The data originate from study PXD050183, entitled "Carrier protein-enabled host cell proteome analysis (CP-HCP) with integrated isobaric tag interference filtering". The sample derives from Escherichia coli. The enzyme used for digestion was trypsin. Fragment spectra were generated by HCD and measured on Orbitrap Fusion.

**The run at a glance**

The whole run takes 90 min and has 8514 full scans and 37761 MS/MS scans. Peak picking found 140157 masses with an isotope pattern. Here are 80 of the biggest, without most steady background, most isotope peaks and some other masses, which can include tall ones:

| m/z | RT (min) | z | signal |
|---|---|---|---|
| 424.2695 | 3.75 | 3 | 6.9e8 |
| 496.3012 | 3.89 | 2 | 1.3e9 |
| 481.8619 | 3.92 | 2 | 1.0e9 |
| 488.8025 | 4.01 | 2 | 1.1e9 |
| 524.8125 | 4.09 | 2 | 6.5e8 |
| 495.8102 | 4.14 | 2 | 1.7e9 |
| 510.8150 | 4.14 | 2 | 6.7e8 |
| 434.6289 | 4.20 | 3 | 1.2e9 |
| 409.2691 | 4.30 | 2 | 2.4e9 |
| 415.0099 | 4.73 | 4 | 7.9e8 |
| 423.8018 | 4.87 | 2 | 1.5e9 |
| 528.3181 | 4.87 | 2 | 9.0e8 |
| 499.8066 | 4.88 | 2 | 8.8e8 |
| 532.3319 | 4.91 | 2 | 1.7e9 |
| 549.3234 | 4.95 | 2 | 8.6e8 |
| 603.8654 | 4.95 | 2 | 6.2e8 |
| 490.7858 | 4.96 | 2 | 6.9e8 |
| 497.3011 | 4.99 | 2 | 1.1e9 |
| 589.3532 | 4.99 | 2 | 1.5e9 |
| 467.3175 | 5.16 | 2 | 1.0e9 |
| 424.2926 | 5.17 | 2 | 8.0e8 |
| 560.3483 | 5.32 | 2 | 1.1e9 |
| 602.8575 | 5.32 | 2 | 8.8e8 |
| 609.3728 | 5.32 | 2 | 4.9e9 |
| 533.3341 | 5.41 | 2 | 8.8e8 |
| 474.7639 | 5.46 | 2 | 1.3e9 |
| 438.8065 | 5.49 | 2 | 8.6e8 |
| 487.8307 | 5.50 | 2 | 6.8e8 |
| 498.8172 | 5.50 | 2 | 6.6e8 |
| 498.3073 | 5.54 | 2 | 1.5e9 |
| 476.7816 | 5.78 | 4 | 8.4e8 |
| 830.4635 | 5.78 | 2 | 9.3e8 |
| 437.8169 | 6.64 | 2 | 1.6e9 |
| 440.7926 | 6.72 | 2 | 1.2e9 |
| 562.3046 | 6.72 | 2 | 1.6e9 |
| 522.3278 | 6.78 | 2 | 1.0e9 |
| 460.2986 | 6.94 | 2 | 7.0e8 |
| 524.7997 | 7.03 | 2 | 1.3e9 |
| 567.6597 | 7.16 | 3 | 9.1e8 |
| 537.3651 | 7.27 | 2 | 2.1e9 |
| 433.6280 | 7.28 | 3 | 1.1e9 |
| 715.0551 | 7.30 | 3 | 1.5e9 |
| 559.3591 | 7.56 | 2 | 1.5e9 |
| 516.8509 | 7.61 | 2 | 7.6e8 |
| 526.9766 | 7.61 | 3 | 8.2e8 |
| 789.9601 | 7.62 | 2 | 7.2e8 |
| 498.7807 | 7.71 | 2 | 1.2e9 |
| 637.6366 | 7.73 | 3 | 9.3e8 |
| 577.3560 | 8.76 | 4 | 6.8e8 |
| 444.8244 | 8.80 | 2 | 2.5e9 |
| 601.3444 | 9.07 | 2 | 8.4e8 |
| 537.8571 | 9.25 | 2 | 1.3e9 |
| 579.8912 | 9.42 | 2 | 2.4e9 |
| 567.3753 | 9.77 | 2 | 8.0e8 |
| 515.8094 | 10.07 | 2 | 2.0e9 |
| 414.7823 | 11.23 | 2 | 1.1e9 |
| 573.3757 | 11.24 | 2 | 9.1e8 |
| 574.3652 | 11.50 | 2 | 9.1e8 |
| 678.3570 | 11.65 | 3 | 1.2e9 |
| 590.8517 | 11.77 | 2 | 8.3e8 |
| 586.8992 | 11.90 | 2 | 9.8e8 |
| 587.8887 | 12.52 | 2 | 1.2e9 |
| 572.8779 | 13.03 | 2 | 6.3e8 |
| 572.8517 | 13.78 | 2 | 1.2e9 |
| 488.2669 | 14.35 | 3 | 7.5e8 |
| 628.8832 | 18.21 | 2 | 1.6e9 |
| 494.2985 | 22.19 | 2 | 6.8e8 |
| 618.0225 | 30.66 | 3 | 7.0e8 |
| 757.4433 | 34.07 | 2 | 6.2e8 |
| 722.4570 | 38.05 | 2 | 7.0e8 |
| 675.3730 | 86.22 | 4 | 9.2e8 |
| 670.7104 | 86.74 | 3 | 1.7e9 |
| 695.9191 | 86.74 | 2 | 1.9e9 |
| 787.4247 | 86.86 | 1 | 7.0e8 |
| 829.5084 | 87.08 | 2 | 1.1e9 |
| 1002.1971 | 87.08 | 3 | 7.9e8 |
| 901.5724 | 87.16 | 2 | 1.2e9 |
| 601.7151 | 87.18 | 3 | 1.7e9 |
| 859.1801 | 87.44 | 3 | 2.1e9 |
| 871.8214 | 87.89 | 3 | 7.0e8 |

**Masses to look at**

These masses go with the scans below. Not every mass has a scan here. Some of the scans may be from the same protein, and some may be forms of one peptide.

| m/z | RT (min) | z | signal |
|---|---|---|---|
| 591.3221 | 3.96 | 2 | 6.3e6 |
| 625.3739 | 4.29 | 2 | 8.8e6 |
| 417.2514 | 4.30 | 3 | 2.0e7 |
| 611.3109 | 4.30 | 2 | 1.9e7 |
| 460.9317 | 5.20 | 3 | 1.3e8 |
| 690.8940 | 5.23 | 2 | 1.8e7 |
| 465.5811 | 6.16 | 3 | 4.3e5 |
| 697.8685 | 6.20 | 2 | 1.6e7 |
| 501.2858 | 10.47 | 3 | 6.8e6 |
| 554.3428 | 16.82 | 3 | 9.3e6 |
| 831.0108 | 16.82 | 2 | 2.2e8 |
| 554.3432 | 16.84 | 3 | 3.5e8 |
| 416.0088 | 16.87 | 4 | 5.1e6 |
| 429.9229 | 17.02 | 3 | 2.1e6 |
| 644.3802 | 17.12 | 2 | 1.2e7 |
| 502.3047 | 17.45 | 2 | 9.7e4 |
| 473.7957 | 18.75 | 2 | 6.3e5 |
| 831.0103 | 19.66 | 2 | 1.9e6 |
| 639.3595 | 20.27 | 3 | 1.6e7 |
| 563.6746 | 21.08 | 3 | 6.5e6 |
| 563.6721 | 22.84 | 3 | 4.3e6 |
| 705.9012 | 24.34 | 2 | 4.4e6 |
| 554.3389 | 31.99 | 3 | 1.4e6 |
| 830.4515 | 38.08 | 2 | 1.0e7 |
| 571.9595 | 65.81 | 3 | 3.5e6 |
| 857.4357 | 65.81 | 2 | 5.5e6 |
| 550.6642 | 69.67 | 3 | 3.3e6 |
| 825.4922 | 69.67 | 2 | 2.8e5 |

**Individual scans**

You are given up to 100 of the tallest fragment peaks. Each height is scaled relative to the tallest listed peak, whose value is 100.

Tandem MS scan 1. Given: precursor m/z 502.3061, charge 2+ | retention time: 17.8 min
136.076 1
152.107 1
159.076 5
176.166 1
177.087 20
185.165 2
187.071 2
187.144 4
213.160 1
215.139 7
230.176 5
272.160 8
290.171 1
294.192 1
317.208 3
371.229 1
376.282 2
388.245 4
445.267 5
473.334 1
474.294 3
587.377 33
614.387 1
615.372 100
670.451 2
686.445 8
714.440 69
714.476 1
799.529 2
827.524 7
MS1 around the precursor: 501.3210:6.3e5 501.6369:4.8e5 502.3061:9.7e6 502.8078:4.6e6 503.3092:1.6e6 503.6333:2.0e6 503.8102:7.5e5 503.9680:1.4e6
Peak assignments:
177.087 → y2 +TG
290.171 → y3 +L
317.208 → b1 +[+229.1629]-S
388.245 → b2 +A
445.267 → b3 +G
615.372 → b5 +GI
714.440 → b6 +V
827.524 → b7 +L
159.076 → y2-H2O
272.160 → y3-H2O
371.229 → y4-H2O
587.377 → a5
686.445 → a6
799.529 → a7
185.165 → int. IV-CO
187.144 → int. LT-CO
213.160 → int. IV
215.139 → int. LT
Ranking:
1. [+229.1629]-SAGGIVLTG (0.99)
Source protein: Co-chaperonin GroES (groES, P0A6G1)

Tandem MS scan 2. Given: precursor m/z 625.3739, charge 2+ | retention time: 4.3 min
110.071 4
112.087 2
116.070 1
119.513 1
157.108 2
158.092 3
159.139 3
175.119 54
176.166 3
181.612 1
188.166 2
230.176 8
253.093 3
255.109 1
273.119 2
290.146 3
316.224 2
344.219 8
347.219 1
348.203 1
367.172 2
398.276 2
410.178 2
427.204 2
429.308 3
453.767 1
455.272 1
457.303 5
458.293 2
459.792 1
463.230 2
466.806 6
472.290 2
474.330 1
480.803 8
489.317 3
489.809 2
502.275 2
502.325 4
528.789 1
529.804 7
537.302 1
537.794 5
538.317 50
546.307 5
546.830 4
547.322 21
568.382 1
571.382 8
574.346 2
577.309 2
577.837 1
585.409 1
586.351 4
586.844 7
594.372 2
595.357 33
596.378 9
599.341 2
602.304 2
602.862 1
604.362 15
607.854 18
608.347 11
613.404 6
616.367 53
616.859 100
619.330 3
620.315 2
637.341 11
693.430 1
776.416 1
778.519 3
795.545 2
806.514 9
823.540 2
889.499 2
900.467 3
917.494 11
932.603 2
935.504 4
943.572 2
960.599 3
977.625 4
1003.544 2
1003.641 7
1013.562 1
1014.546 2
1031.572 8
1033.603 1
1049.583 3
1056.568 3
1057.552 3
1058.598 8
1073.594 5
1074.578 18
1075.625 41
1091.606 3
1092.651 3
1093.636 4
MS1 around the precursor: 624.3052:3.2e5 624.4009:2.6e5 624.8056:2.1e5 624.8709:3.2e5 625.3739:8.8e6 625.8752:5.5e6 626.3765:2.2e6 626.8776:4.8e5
Peak assignments:
175.119 → y1 +R
290.146 → y2 +D
427.204 → y3 +H
637.341 → y5 +PL
453.767 → y7++ +IR
344.219 → b1 +[+229.1629]-N
457.303 → b2 +I
613.404 → b3 +R
823.540 → b5 +PL
960.599 → b6 +H
480.803 → b6++
1075.625 → b7 +D
538.317 → b7++
157.108 → y1-H2O
158.092 → y1-NH3
273.119 → y2-NH3
410.178 → y3-NH3
619.330 → y5-H2O
620.315 → y5-NH3
776.416 → y6-NH3
889.499 → y7-NH3
596.378 → b3-NH3
693.430 → b4-NH3
347.219 → b4-NH3++
806.514 → b5-NH3
943.572 → b6-NH3
472.290 → b6-NH3++
1058.598 → b7-NH3
529.804 → b7-NH3++
316.224 → a1
429.308 → a2
585.409 → a3
795.545 → a5
932.603 → a6
616.367 → parent-H2O++
616.859 → parent-NH3++
253.093 → int. HD
348.203 → int. PLH
463.230 → int. PLHD
110.071 → H immonium
112.087 → R-NH3 immonium
Ranking:
1. [+229.1629]-NIRPLHDR (0.95)
Source protein: Co-chaperonin GroES (groES, P0A6G1)

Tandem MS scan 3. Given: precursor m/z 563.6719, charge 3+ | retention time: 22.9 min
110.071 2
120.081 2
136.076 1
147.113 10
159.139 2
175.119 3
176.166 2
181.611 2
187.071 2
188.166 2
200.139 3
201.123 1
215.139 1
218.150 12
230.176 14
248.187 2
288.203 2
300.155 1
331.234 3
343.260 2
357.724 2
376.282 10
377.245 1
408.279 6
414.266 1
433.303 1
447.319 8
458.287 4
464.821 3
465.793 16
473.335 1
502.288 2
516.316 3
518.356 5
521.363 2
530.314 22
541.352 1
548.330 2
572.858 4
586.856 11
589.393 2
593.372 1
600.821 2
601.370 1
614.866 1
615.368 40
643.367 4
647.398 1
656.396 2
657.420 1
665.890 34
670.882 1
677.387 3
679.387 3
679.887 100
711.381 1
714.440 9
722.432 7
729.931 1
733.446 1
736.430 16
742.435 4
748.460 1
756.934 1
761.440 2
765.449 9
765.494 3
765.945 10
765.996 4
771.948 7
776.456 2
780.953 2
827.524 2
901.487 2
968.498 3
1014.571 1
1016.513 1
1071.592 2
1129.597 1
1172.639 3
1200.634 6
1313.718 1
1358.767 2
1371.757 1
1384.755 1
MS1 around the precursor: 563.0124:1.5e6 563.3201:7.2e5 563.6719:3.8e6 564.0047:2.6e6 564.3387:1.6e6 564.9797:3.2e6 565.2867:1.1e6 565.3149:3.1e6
Peak assignments:
376.282 → y1 +K[+229.1629]
447.319 → y2 +A
518.356 → y3 +A
589.393 → y4 +A
761.440 → y6 +GS[+27.9949]
502.288 → b4
615.368 → b5 +I
714.440 → b6 +V
827.524 → b7 +L
1313.718 → b13
Ranking:
1. [+229.1629]-SAGGIVLTGS[+27.9949]AAAK[+229.1629] (0.45)
2. [+229.1629]-SAGGIVLT[+27.9949]GSAAAK[+229.1629] (0.40)
Source protein: Co-chaperonin GroES (groES, P0A6G1)

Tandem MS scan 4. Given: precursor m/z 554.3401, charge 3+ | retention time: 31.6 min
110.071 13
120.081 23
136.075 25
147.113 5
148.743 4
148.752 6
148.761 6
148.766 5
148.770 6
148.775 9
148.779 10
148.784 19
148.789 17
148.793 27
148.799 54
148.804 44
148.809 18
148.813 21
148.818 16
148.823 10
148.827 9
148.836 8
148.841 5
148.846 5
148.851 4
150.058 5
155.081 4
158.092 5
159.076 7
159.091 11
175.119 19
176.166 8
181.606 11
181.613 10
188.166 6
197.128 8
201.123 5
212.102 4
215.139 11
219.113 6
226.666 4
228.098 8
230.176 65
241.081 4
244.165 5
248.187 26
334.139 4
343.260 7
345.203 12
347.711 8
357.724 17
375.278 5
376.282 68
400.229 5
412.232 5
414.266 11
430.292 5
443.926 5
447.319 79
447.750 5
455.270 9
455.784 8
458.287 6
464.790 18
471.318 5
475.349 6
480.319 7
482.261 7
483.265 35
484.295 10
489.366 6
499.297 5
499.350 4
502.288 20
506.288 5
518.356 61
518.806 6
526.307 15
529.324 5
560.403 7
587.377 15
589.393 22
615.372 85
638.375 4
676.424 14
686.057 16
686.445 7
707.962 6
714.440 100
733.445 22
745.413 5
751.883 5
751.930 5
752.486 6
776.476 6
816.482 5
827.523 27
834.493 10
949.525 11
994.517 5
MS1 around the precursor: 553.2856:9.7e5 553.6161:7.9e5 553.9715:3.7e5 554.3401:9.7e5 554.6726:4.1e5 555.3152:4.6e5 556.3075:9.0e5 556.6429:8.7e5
Against scan 1, this peptide measures about 657.40 Da heavier. The peaks in common include that scan's b5, b6 and b7. Shifted by that mass: scan 1's y2 to 834.493 (y7 here).
Peak assignments:
376.282 → y1 +K[+229.1629]
447.319 → y2 +A
518.356 → y3 +A
589.393 → y4 +A
676.424 → y5 +S
733.445 → y6 +G
834.493 → y7 +T
502.288 → b4
615.372 → b5 +I
714.440 → b6 +V
827.523 → b7 +L
430.292 → y2-NH3
816.482 → y7-H2O
587.377 → a5
686.445 → a6
Ranking:
1. [+229.1629]-SAGGIVLTGSAAAK[+229.1629] (0.99)
Source protein: Co-chaperonin GroES (groES, P0A6G1)

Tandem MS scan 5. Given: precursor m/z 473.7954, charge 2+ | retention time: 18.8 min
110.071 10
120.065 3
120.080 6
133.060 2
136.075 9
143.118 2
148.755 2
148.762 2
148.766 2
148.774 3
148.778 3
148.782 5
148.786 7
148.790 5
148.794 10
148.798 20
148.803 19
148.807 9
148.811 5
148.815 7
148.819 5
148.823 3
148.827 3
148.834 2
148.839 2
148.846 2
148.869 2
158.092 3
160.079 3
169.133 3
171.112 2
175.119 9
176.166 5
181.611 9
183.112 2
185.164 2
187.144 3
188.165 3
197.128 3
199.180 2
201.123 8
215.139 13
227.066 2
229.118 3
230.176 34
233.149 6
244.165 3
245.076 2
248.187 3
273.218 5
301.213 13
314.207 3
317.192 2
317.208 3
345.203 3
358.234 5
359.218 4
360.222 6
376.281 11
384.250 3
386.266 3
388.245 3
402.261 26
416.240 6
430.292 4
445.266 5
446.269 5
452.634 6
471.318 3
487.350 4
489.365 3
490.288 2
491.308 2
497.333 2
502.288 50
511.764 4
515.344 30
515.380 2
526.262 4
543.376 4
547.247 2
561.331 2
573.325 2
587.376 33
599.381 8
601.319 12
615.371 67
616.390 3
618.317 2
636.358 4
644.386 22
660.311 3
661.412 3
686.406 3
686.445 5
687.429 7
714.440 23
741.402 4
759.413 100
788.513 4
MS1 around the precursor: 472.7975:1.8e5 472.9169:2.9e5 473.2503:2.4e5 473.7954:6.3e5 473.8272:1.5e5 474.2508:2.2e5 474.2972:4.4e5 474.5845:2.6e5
Against scan 1, the neutral mass is about 57.02 Da lighter. Recurring here: that scan's b1, b2, b3, b5 and b6. Moved by the same mass: that scan's y2 to 120.065 (y1 here), y3 to 233.149 (y2 here).
Peak assignments:
120.065 → y1 +T
233.149 → y2 +L
317.208 → b1 +[+229.1629]-S
388.245 → b2 +A
445.266 → b3 +G
502.288 → b4 +G
615.371 → b5 +I
714.440 → b6 +V
215.139 → y2-H2O
314.207 → y3-H2O
587.376 → a5
686.445 → a6
Ranking:
1. [+229.1629]-SAGGIVLT (0.99)
Source protein: Co-chaperonin GroES (groES, P0A6G1)

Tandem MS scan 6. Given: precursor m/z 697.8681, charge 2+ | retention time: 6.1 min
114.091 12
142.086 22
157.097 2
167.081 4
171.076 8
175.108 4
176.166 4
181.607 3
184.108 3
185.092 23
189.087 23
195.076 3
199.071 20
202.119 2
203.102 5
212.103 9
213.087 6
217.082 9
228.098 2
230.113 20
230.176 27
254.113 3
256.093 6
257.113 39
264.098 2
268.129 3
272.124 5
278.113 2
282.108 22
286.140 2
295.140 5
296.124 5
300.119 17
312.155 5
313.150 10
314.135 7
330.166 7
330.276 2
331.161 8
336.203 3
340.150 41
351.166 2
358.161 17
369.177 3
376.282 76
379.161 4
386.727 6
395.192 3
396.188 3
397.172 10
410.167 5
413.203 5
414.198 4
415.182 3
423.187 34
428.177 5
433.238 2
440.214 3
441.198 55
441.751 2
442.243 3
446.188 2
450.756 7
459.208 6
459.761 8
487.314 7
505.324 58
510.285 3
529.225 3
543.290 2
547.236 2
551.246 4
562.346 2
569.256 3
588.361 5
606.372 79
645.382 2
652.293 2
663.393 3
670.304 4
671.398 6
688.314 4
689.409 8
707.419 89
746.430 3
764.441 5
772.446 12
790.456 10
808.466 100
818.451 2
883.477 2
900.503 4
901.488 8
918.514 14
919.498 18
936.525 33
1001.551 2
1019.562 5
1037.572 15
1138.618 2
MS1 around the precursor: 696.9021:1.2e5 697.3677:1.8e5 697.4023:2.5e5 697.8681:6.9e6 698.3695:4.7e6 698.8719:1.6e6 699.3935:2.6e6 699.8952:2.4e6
Peak assignments:
376.282 → y1 +K[+229.1629]
505.324 → y2 +E
606.372 → y3 +T
707.419 → y4 +T
808.466 → y5 +T
936.525 → y6 +Q
1037.572 → y7 +T
1138.618 → y8 +T
142.086 → b1 +[+42.0106]-V
257.113 → b2 +D
358.161 → b3 +T
459.208 → b4 +T
688.314 → b6 +QT
487.314 → y2-H2O
588.361 → y3-H2O
689.409 → y4-H2O
790.456 → y5-H2O
918.514 → y6-H2O
919.498 → y6-NH3
459.761 → y6-H2O++
1019.562 → y7-H2O
510.285 → y7-H2O++
340.150 → b3-H2O
441.198 → b4-H2O
569.256 → b5-H2O
670.304 → b6-H2O
114.091 → a1
330.166 → a3
175.108 → int. TT-CO
185.092 → int. TT-H2O
189.087 → int. DT-CO
199.071 → int. DT-H2O
202.119 → int. TQ-CO
203.102 → int. TT
212.103 → int. TQ-H2O
217.082 → int. DT
230.113 → int. TQ
313.150 → int. TTQ-H2O
331.161 → int. TTQ
446.188 → int. DTTQ
Ranking:
1. [+42.0106]-VDTTQTTTEK[+229.1629] (0.99)
Source protein: PTS system mannose-specific EIID component (manZ, P69807)

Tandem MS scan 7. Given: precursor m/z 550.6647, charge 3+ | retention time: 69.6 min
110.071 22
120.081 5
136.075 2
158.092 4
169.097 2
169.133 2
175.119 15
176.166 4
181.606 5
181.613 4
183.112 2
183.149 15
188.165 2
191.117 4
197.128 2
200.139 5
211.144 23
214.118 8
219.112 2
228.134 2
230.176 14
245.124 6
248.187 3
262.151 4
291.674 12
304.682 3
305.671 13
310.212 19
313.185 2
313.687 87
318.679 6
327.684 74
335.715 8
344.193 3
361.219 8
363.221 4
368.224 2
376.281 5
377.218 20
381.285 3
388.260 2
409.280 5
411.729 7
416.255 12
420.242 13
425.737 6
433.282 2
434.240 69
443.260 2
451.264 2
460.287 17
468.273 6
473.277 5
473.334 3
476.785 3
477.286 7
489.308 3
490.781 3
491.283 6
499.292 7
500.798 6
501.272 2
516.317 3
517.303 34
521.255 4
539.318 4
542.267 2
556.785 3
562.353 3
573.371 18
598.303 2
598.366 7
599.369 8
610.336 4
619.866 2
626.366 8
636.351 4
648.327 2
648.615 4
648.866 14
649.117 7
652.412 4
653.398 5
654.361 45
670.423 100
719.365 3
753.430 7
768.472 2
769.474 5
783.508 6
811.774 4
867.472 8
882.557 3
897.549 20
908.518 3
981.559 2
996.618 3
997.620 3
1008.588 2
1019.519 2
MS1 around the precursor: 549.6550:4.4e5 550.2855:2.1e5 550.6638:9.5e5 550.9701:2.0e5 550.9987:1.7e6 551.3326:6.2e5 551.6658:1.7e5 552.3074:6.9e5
Peak assignments:
175.119 → y1 +R
262.151 → y2 +S
361.219 → y3 +V
460.287 → y4 +V
573.371 → y5 +L
670.423 → y6 +P
335.715 → y6++
783.508 → y7 +I
897.549 → y8 +N
996.618 → y9 +V
517.303 → b2 +[+229.1629]-WT
654.361 → b3 +H
327.684 → b3++
753.430 → b4 +V
377.218 → b4++
867.472 → b5 +N
434.240 → b5++
490.781 → b6++ +I
158.092 → y1-NH3
245.124 → y2-NH3
344.193 → y3-NH3
443.260 → y4-NH3
652.412 → y6-H2O
653.398 → y6-NH3
499.292 → b2-H2O
636.351 → b3-H2O
318.679 → b3-H2O++
626.366 → a3
183.149 → int. IP-CO
200.139 → int. NI-CO
211.144 → int. IP
214.118 → int. VN
228.134 → int. NI
310.212 → int. PLV
409.280 → int. PLVV
110.071 → H immonium
997.620 → y9 13C
Ranking:
1. [+229.1629]-WTHVNIPLVVSR (0.99)
Source protein: PTS system mannose-specific EIID component (manZ, P69807)

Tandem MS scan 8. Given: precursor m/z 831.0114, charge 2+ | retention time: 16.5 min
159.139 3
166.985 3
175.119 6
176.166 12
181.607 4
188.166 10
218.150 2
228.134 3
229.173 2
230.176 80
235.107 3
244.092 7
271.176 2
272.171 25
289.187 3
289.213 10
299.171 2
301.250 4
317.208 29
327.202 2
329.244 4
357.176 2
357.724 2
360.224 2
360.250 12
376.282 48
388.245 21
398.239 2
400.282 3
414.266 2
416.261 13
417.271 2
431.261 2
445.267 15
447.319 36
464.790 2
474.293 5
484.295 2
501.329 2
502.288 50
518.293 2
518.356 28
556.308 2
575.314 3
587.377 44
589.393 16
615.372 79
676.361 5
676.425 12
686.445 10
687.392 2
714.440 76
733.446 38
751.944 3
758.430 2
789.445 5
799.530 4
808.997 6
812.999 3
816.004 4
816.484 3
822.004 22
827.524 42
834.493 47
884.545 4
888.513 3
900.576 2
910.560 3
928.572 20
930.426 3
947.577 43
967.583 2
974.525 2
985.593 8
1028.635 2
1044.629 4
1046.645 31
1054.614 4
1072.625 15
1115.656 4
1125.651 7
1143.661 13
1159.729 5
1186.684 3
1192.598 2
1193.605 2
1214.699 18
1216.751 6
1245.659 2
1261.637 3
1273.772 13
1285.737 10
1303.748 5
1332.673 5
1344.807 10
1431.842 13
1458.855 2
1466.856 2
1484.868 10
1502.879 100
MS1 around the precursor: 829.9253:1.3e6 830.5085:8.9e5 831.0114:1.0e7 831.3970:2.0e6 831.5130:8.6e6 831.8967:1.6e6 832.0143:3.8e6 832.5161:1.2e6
Same neutral mass as scan 4, at another charge, but 15 min earlier. Shared peaks include that scan's b7, y1, y2, y3, y4, y5, y6 and y7.
Peak assignments:
376.282 → y1 +K[+229.1629]
447.319 → y2 +A
518.356 → y3 +A
589.393 → y4 +A
676.425 → y5 +S
733.446 → y6 +G
834.493 → y7 +T
947.577 → y8 +L
474.293 → y8++
1046.645 → y9 +V
1159.729 → y10 +I
1216.751 → y11 +G
1273.772 → y12 +G
1344.807 → y13 +A
317.208 → b1 +[+229.1629]-S
388.245 → b2 +A
445.267 → b3 +G
502.288 → b4 +G
615.372 → b5 +I
714.440 → b6 +V
827.524 → b7 +L
928.572 → b8 +T
985.593 → b9 +G
1072.625 → b10 +S
1143.661 → b11 +A
1214.699 → b12 +A
1285.737 → b13 +A
501.329 → y3-NH3
816.484 → y7-H2O
1028.635 → y9-H2O
910.560 → b8-H2O
967.583 → b9-H2O
1054.614 → b10-H2O
1125.651 → b11-H2O
289.213 → a1
360.250 → a2
417.271 → a3
587.377 → a5
686.445 → a6
799.530 → a7
900.576 → a8
1044.629 → a10
822.004 → parent-H2O++
228.134 → int. GGI
299.171 → int. AGGI
327.202 → int. GGIV
Ranking:
1. [+229.1629]-SAGGIVLTGSAAAK[+229.1629] (0.99)
Source protein: Co-chaperonin GroES (groES, P0A6G1)

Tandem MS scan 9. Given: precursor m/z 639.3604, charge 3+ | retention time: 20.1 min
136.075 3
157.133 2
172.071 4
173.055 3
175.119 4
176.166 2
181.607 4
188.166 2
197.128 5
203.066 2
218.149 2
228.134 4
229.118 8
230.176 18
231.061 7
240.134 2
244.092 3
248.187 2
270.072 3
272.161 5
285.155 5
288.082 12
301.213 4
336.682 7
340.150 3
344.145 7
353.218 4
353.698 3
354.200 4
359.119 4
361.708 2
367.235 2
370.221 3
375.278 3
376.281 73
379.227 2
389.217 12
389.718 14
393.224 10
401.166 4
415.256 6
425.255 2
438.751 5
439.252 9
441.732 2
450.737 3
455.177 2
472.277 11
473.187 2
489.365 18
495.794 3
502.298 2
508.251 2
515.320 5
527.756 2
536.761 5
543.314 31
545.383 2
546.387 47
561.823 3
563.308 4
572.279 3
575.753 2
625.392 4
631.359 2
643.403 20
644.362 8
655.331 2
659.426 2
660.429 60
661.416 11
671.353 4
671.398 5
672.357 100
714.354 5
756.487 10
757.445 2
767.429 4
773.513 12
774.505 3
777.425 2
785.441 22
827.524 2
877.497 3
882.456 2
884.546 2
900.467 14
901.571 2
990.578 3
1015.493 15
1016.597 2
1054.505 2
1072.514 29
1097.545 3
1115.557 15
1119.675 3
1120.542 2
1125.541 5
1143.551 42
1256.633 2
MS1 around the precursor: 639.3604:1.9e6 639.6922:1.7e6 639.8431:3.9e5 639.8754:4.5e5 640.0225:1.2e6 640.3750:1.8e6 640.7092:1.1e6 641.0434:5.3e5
Peak assignments:
376.281 → y1 +K[+229.1629]
489.365 → y2 +I
546.387 → y3 +G
660.429 → y4 +N
773.513 → y5 +I
901.571 → y7 +GA
1016.597 → y8 +D
301.213 → b1 +[+229.1629]-A
415.256 → b2 +N
472.277 → b3 +G
543.314 → b4 +A
672.357 → b5 +E
785.441 → b6 +I
900.467 → b7 +D
1015.493 → b8 +D
1072.514 → b9 +G
1143.551 → b10 +A
1256.633 → b11 +I
643.403 → y4-NH3
756.487 → y5-NH3
827.524 → y6-NH3
884.546 → y7-NH3
655.331 → b5-NH3
767.429 → b6-H2O
882.456 → b7-H2O
1054.505 → b9-H2O
1125.541 → b10-H2O
515.320 → a4
644.362 → a5
757.445 → a6
1115.557 → a10
172.071 → int. NG
173.055 → int. DG
203.066 → int. DD-CO
228.134 → int. IN
229.118 → int. ID
231.061 → int. DD
244.092 → int. DGA
285.155 → int. ING
288.082 → int. DDG
344.145 → int. IDD
359.119 → int. DDGA
401.166 → int. IDDG
Ranking:
1. [+229.1629]-ANGAEIDDGAINGIK[+229.1629] (0.99)
Source protein: PTS system mannose-specific EIID component (manZ, P69807)

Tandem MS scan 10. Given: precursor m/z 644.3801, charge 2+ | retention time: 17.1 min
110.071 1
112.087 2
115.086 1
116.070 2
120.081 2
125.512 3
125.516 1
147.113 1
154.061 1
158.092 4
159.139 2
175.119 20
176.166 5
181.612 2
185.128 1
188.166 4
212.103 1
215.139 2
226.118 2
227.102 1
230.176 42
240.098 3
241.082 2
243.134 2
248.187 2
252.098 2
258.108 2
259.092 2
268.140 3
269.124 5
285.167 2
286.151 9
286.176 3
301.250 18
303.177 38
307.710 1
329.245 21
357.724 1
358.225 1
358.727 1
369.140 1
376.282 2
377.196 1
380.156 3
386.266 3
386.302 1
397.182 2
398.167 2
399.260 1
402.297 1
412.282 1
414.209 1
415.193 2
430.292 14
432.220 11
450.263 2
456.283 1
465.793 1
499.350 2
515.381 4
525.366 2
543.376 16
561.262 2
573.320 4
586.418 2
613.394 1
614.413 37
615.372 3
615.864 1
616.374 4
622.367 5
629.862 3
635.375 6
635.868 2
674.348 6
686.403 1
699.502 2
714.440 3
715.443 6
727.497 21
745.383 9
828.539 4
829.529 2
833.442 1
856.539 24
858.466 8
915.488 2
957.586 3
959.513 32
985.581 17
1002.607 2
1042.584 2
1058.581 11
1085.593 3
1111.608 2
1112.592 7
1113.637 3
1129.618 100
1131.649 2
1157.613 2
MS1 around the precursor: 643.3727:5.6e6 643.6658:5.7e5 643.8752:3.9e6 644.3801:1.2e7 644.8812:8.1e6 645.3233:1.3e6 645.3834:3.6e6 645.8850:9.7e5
Peak assignments:
175.119 → y1 +R
303.177 → y2 +Q
432.220 → y3 +E
561.262 → y4 +E
674.348 → y5 +L
745.383 → y6 +A
858.466 → y7 +L
959.513 → y8 +T
329.245 → b1 +[+229.1629]-V
430.292 → b2 +T
543.376 → b3 +L
614.413 → b4 +A
727.497 → b5 +L
856.539 → b6 +E
985.581 → b7 +E
1113.637 → b8 +Q
158.092 → y1-NH3
285.167 → y2-H2O
286.151 → y2-NH3
414.209 → y3-H2O
415.193 → y3-NH3
412.282 → b2-H2O
525.366 → b3-H2O
301.250 → a1
402.297 → a2
515.381 → a3
699.502 → a5
828.539 → a6
957.586 → a7
635.375 → parent-H2O++
635.868 → parent-NH3++
185.128 → int. LA
215.139 → int. TL
240.098 → int. EQ-H2O
241.082 → int. EE-H2O
243.134 → int. LE
258.108 → int. EQ
259.092 → int. EE
286.176 → int. TLA
399.260 → int. TLAL
112.087 → R-NH3 immonium
Ranking:
1. [+229.1629]-VTLALEEQR (0.99)
Source protein: PTS system mannose-specific EIID component (manZ, P69807)

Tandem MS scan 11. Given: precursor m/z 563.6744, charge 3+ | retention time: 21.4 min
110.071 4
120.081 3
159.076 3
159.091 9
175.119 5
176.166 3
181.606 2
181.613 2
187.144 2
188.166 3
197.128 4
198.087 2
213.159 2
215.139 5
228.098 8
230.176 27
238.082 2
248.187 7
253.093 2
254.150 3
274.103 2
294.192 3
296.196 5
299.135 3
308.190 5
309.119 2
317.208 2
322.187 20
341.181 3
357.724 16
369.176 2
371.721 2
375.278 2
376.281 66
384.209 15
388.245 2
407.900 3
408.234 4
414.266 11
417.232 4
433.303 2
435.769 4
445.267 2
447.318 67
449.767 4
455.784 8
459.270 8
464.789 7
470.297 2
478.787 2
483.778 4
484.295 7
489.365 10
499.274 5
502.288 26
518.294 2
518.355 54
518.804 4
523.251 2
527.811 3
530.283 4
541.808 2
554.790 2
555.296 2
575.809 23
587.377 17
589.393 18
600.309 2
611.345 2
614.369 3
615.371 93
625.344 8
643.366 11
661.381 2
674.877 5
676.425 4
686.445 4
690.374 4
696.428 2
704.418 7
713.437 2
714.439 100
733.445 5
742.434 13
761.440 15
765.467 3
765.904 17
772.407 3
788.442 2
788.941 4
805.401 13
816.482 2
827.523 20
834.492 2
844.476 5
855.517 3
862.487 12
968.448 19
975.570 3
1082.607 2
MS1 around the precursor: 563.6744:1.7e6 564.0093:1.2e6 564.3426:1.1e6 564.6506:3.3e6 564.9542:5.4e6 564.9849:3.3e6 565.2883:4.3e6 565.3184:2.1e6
Against scan 8, this peptide measures about 27.99 Da heavier. The peaks in common include that scan's b4, b5, b6, b7, y1, y2, y3 and y4. Shifted by that mass: scan 8's y5 to 704.418, y6 to 761.440, y7 to 862.487, y8 to 975.570.
Peak assignments:
376.281 → y1 +K[+229.1629]
447.318 → y2 +A
518.355 → y3 +A
589.393 → y4 +A
704.418 → y5 +S[+27.9949]
761.440 → y6 +G
862.487 → y7 +T
975.570 → y8 +L
317.208 → b1 +[+229.1629]-S
388.245 → b2 +A
445.267 → b3 +G
502.288 → b4 +G
615.371 → b5 +I
714.439 → b6 +V
827.523 → b7 +L
844.476 → y7-H2O
614.369 → y11-NH3++
696.428 → b6-H2O
1082.607 → b10-H2O
587.377 → a5
686.445 → a6
159.076 → int. TG
187.144 → int. LT-CO
215.139 → int. LT
274.103 → int. TGS[+27.9949]
Ranking:
1. [+229.1629]-SAGGIVLTGS[+27.9949]AAAK[+229.1629] (0.60)
2. [+229.1629]-SAGGIVLT[+27.9949]GSAAAK[+229.1629] (0.25)
Source protein: Co-chaperonin GroES (groES, P0A6G1)

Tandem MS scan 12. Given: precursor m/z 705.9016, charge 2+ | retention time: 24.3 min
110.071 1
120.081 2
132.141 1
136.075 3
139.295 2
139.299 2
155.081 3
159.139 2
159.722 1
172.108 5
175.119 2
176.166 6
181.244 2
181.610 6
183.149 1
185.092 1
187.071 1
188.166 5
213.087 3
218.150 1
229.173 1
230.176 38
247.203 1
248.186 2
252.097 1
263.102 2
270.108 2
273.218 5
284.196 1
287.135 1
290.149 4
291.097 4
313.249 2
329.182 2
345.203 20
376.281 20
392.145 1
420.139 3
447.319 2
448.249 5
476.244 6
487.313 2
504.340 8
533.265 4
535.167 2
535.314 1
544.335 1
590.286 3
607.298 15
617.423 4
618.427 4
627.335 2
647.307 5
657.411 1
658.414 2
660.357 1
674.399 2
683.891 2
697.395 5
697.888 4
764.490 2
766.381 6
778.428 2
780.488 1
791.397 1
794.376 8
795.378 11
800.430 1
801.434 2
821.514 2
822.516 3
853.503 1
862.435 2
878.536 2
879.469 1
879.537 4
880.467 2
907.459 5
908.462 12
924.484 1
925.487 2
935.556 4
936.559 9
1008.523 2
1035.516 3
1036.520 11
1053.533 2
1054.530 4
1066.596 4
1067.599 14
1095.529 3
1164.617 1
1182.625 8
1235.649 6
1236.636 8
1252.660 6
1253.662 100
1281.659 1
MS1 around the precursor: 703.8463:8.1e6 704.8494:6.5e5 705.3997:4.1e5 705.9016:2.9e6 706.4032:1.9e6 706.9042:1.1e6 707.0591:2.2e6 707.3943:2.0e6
Peak assignments:
376.281 → y1 +K[+229.1629]
504.340 → y2 +Q
617.423 → y3 +L
764.490 → y4 +F
821.514 → y5 +G
878.536 → y6 +G
935.556 → y7 +G
1066.596 → y8 +M
345.203 → b1 +[+229.1629]-D
476.244 → b2 +M
533.265 → b3 +G
590.286 → b4 +G
647.307 → b5 +G
794.376 → b6 +F
907.459 → b7 +L
1035.516 → b8 +Q
487.313 → y2-NH3
448.249 → a2
766.381 → a6
879.469 → a7
697.395 → parent-NH3++
120.081 → F immonium
Ranking:
1. [+229.1629]-DMGGGFLQK[+229.1629] (0.99)
Source protein: PTS system mannose-specific EIID component (manZ, P69807)

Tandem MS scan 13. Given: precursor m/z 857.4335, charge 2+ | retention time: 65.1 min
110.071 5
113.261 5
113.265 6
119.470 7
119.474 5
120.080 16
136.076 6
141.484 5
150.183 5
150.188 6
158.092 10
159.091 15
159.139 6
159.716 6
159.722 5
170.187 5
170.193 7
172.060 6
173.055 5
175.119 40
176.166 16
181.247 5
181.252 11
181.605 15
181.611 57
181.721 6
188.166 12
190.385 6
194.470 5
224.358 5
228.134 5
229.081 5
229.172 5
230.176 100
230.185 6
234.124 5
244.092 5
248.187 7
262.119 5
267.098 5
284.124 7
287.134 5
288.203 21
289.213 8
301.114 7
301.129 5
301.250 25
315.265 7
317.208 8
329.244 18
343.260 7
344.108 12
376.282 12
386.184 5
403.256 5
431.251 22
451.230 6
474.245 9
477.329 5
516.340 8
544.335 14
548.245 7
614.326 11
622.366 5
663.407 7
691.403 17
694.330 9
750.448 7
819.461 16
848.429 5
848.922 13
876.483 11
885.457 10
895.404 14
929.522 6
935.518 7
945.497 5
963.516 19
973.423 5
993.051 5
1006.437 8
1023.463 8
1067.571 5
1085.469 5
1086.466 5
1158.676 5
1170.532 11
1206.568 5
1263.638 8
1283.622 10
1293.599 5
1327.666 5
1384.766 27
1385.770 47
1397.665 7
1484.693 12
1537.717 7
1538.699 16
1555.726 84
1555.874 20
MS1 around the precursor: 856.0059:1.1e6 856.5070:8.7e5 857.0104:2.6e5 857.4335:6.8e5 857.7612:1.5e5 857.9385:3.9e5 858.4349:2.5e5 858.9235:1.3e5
Peak assignments:
175.119 → y1 +R
451.230 → y3 +FE
895.404 → y7
1023.463 → y8 +Q
1170.532 → y9 +F
1283.622 → y10 +L
1397.665 → y11 +N
317.208 → b1 +[+229.1629]-S
431.251 → b2 +N
544.335 → b3 +L
691.403 → b4 +F
819.461 → b5 +Q
876.483 → b6 +G
963.516 → b7 +S
1263.638 → b9 +WN
158.092 → y1-NH3
287.134 → y2-NH3
548.245 → y4-NH3
1006.437 → y8-NH3
945.497 → b7-H2O
289.213 → a1
403.256 → a2
516.340 → a3
663.407 → a4
935.518 → a7
848.429 → parent-H2O++
848.922 → parent-NH3++
120.080 → F immonium
159.091 → W immonium
Ranking:
1. [+229.1629]-SNLFQGSWNFER (0.99)
Source protein: PTS system mannose-specific EIID component (manZ, P69807)

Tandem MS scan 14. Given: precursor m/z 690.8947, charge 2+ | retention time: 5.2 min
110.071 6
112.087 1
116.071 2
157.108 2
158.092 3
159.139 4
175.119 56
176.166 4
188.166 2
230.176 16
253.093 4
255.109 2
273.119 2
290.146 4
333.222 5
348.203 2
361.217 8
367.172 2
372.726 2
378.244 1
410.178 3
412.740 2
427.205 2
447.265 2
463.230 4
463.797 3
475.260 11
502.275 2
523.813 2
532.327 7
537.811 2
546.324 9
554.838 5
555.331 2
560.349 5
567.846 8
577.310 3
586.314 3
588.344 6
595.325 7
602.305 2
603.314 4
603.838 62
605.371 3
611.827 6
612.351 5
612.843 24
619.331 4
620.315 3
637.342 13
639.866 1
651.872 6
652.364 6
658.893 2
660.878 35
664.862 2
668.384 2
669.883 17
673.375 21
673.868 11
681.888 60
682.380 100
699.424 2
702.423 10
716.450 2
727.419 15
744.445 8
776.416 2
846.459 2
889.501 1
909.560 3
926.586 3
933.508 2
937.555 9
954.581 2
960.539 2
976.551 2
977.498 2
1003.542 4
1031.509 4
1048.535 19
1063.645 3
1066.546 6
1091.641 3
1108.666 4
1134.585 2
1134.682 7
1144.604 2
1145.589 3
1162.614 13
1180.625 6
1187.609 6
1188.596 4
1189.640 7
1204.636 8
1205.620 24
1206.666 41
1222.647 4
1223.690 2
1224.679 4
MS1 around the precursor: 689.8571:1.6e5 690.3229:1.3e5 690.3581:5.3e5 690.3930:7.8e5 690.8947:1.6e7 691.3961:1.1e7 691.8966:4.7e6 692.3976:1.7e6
Against scan 2, the neutral mass is about 131.04 Da heavier. Shared peaks include scan 2's y1, y2, y3 and y5. Moved by the same mass: that scan's b1 to 475.260 (b2 here), b2 to 588.344 (b3 here), b3 to 744.445 (b4 here), b5 to 954.581 (b6 here), b6 to 1091.641 (b7 here).
Peak assignments:
175.119 → y1 +R
290.146 → y2 +D
427.205 → y3 +H
637.342 → y5 +PL
361.217 → b1 +[+229.1629]-M
475.260 → b2 +N
588.344 → b3 +I
744.445 → b4 +R
372.726 → b4++
954.581 → b6 +PL
1091.641 → b7 +H
546.324 → b7++
1206.666 → b8 +D
603.838 → b8++
157.108 → y1-H2O
158.092 → y1-NH3
273.119 → y2-NH3
410.178 → y3-NH3
619.331 → y5-H2O
620.315 → y5-NH3
776.416 → y6-NH3
889.501 → y7-NH3
1003.542 → y8-NH3
502.275 → y8-NH3++
727.419 → b4-NH3
412.740 → b5-NH3++
937.555 → b6-NH3
537.811 → b7-NH3++
1189.640 → b8-NH3
595.325 → b8-NH3++
333.222 → a1
447.265 → a2
560.349 → a3
716.450 → a4
926.586 → a6
1063.645 → a7
681.888 → parent-H2O++
682.380 → parent-NH3++
253.093 → int. HD
348.203 → int. PLH
463.230 → int. PLHD
110.071 → H immonium
112.087 → R-NH3 immonium
Ranking:
1. [+229.1629]-MNIRPLHDR (0.99)
Source protein: Co-chaperonin GroES (groES, P0A6G1)

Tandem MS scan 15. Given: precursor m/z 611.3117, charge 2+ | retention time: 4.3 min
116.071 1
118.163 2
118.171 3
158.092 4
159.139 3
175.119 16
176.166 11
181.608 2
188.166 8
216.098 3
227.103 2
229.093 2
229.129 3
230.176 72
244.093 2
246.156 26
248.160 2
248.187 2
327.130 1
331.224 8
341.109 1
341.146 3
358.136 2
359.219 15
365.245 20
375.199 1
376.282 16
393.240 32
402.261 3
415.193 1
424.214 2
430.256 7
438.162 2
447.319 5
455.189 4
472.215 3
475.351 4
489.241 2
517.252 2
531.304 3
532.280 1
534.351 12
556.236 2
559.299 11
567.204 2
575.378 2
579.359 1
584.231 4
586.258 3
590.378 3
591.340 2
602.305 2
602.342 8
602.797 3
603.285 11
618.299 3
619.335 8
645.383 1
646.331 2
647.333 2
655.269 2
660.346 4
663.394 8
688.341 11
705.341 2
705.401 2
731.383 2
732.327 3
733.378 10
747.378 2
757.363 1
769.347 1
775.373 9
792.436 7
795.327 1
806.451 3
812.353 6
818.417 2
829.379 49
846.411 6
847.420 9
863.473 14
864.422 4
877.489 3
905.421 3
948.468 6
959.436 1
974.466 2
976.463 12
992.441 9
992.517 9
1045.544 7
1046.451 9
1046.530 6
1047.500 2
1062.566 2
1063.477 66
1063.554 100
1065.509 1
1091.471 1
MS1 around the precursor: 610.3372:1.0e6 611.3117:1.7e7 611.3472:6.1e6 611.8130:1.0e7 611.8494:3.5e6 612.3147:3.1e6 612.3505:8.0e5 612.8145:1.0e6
Peak assignments:
175.119 → y1 +R
246.156 → y2 +A
375.199 → y3 +E
489.241 → y4 +N
603.285 → y5 +N
732.327 → y6 +E
829.379 → y7 +P
415.193 → y7++
619.335 → b3 +[+229.1629]-YPE
733.378 → b4 +N
847.420 → b5 +N
976.463 → b6 +E
1047.500 → b7 +A
158.092 → y1-NH3
229.129 → y2-NH3
472.215 → y4-NH3
586.258 → y5-NH3
812.353 → y7-NH3
959.436 → b6-NH3
948.468 → a6
602.305 → parent-H2O++
602.797 → parent-NH3++
341.146 → int. PEN
358.136 → int. ENN
455.189 → int. PENN
584.231 → int. PENNE
655.269 → int. PENNEA
Ranking:
1. [+229.1629]-YPENNEAR (0.99)
Source protein: PTS system mannose-specific EIID component (manZ, P69807)

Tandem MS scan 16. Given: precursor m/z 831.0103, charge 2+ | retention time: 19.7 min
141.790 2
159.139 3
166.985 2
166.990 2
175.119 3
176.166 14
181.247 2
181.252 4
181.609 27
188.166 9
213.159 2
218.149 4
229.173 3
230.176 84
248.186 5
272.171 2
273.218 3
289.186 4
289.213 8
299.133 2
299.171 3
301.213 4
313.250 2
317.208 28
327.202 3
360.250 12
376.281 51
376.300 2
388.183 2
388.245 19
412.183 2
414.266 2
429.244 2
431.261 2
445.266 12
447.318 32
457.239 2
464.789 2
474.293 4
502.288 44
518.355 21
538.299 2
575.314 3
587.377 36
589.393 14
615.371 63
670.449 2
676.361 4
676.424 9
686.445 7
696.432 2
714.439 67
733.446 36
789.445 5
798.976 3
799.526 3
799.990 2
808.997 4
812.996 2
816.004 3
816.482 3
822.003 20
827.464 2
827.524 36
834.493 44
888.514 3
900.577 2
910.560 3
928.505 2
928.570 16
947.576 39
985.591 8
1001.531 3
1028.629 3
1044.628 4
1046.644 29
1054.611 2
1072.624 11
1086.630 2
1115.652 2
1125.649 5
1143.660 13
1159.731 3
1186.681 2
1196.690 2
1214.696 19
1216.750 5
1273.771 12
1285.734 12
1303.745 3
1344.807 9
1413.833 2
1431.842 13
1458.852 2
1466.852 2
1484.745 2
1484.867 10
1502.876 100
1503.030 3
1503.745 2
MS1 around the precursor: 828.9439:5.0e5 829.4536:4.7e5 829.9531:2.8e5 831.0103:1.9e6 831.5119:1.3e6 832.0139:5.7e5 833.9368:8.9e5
Same precursor as scan 8, but 3 min later. Recurring here: scan 8's y7, y8, y8++, y9, y10, y11, y12 and y13.
Peak assignments:
376.281 → y1 +K[+229.1629]
447.318 → y2 +A
518.355 → y3 +A
589.393 → y4 +A
676.424 → y5 +S
733.446 → y6 +G
834.493 → y7 +T
947.576 → y8 +L
474.293 → y8++
1046.644 → y9 +V
1159.731 → y10 +I
1216.750 → y11 +G
1273.771 → y12 +G
1344.807 → y13 +A
317.208 → b1 +[+229.1629]-S
388.245 → b2 +A
445.266 → b3 +G
502.288 → b4 +G
615.371 → b5 +I
714.439 → b6 +V
827.524 → b7 +L
928.570 → b8 +T
985.591 → b9 +G
1072.624 → b10 +S
1143.660 → b11 +A
1214.696 → b12 +A
1285.734 → b13 +A
816.482 → y7-H2O
1028.629 → y9-H2O
696.432 → b6-H2O
910.560 → b8-H2O
1054.611 → b10-H2O
1125.649 → b11-H2O
1196.690 → b12-H2O
289.213 → a1
360.250 → a2
587.377 → a5
686.445 → a6
799.526 → a7
900.577 → a8
1044.628 → a10
822.003 → parent-H2O++
213.159 → int. IV
299.171 → int. AGGI
327.202 → int. GGIV
Ranking:
1. [+229.1629]-SAGGIVLTGSAAAK[+229.1629] (0.99)
Source protein: Co-chaperonin GroES (groES, P0A6G1)

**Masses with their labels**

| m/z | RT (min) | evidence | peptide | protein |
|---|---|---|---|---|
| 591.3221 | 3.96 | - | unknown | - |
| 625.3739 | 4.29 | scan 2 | [+229.1629]-NIRPLHDR | groES |
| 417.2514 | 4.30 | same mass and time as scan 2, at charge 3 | [+229.1629]-NIRPLHDR | groES |
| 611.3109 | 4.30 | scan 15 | [+229.1629]-YPENNEAR | manZ |
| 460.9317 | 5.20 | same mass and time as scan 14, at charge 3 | [+229.1629]-MNIRPLHDR | groES |
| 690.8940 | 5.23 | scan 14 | [+229.1629]-MNIRPLHDR | groES |
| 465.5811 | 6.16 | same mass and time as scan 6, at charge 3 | [+42.0106]-VDTTQTTTEK[+229.1629] | manZ |
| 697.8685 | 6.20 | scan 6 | [+42.0106]-VDTTQTTTEK[+229.1629] | manZ |
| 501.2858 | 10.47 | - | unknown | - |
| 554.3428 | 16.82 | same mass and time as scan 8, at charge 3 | [+229.1629]-SAGGIVLTGSAAAK[+229.1629] | groES |
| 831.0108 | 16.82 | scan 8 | [+229.1629]-SAGGIVLTGSAAAK[+229.1629] | groES |
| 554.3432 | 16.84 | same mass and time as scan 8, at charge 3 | [+229.1629]-SAGGIVLTGSAAAK[+229.1629] | groES |
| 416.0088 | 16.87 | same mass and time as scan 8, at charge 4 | [+229.1629]-SAGGIVLTGSAAAK[+229.1629] | groES |
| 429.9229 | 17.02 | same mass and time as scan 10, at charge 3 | [+229.1629]-VTLALEEQR | manZ |
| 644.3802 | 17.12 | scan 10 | [+229.1629]-VTLALEEQR | manZ |
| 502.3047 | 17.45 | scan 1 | [+229.1629]-SAGGIVLTG | groES |
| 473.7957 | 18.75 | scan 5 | [+229.1629]-SAGGIVLT | groES |
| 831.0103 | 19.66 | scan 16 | [+229.1629]-SAGGIVLTGSAAAK[+229.1629] | groES |
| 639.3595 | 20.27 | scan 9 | [+229.1629]-ANGAEIDDGAINGIK[+229.1629] | manZ |
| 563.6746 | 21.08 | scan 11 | [+229.1629]-SAGGIVLTGS[+27.9949]AAAK[+229.1629] (site uncertain) | groES |
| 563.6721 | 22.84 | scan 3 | [+229.1629]-SAGGIVLTGS[+27.9949]AAAK[+229.1629] (site uncertain) | groES |
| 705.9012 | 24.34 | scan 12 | [+229.1629]-DMGGGFLQK[+229.1629] | manZ |
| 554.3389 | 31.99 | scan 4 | [+229.1629]-SAGGIVLTGSAAAK[+229.1629] | groES |
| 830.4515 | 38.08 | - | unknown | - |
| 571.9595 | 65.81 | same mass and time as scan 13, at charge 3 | [+229.1629]-SNLFQGSWNFER | manZ |
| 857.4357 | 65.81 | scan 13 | [+229.1629]-SNLFQGSWNFER | manZ |
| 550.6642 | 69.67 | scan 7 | [+229.1629]-WTHVNIPLVVSR | manZ |
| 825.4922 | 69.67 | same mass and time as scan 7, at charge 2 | [+229.1629]-WTHVNIPLVVSR | manZ |

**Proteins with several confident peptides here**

- Scans 1, 2, 3, 4, 5, 8, 11, 14 and 16: 5 peptides of Co-chaperonin GroES (groES, P0A6G1). These scans cover residues 1-9 and 21-34 of its 97 residues.
- Scans 6, 7, 9, 10, 12, 13 and 15: 7 peptides of PTS system mannose-specific EIID component (manZ, P69807). These scans cover residues 2-11, 25-36, 54-61, 85-108, 179-187 and 207-218 of its 283 residues.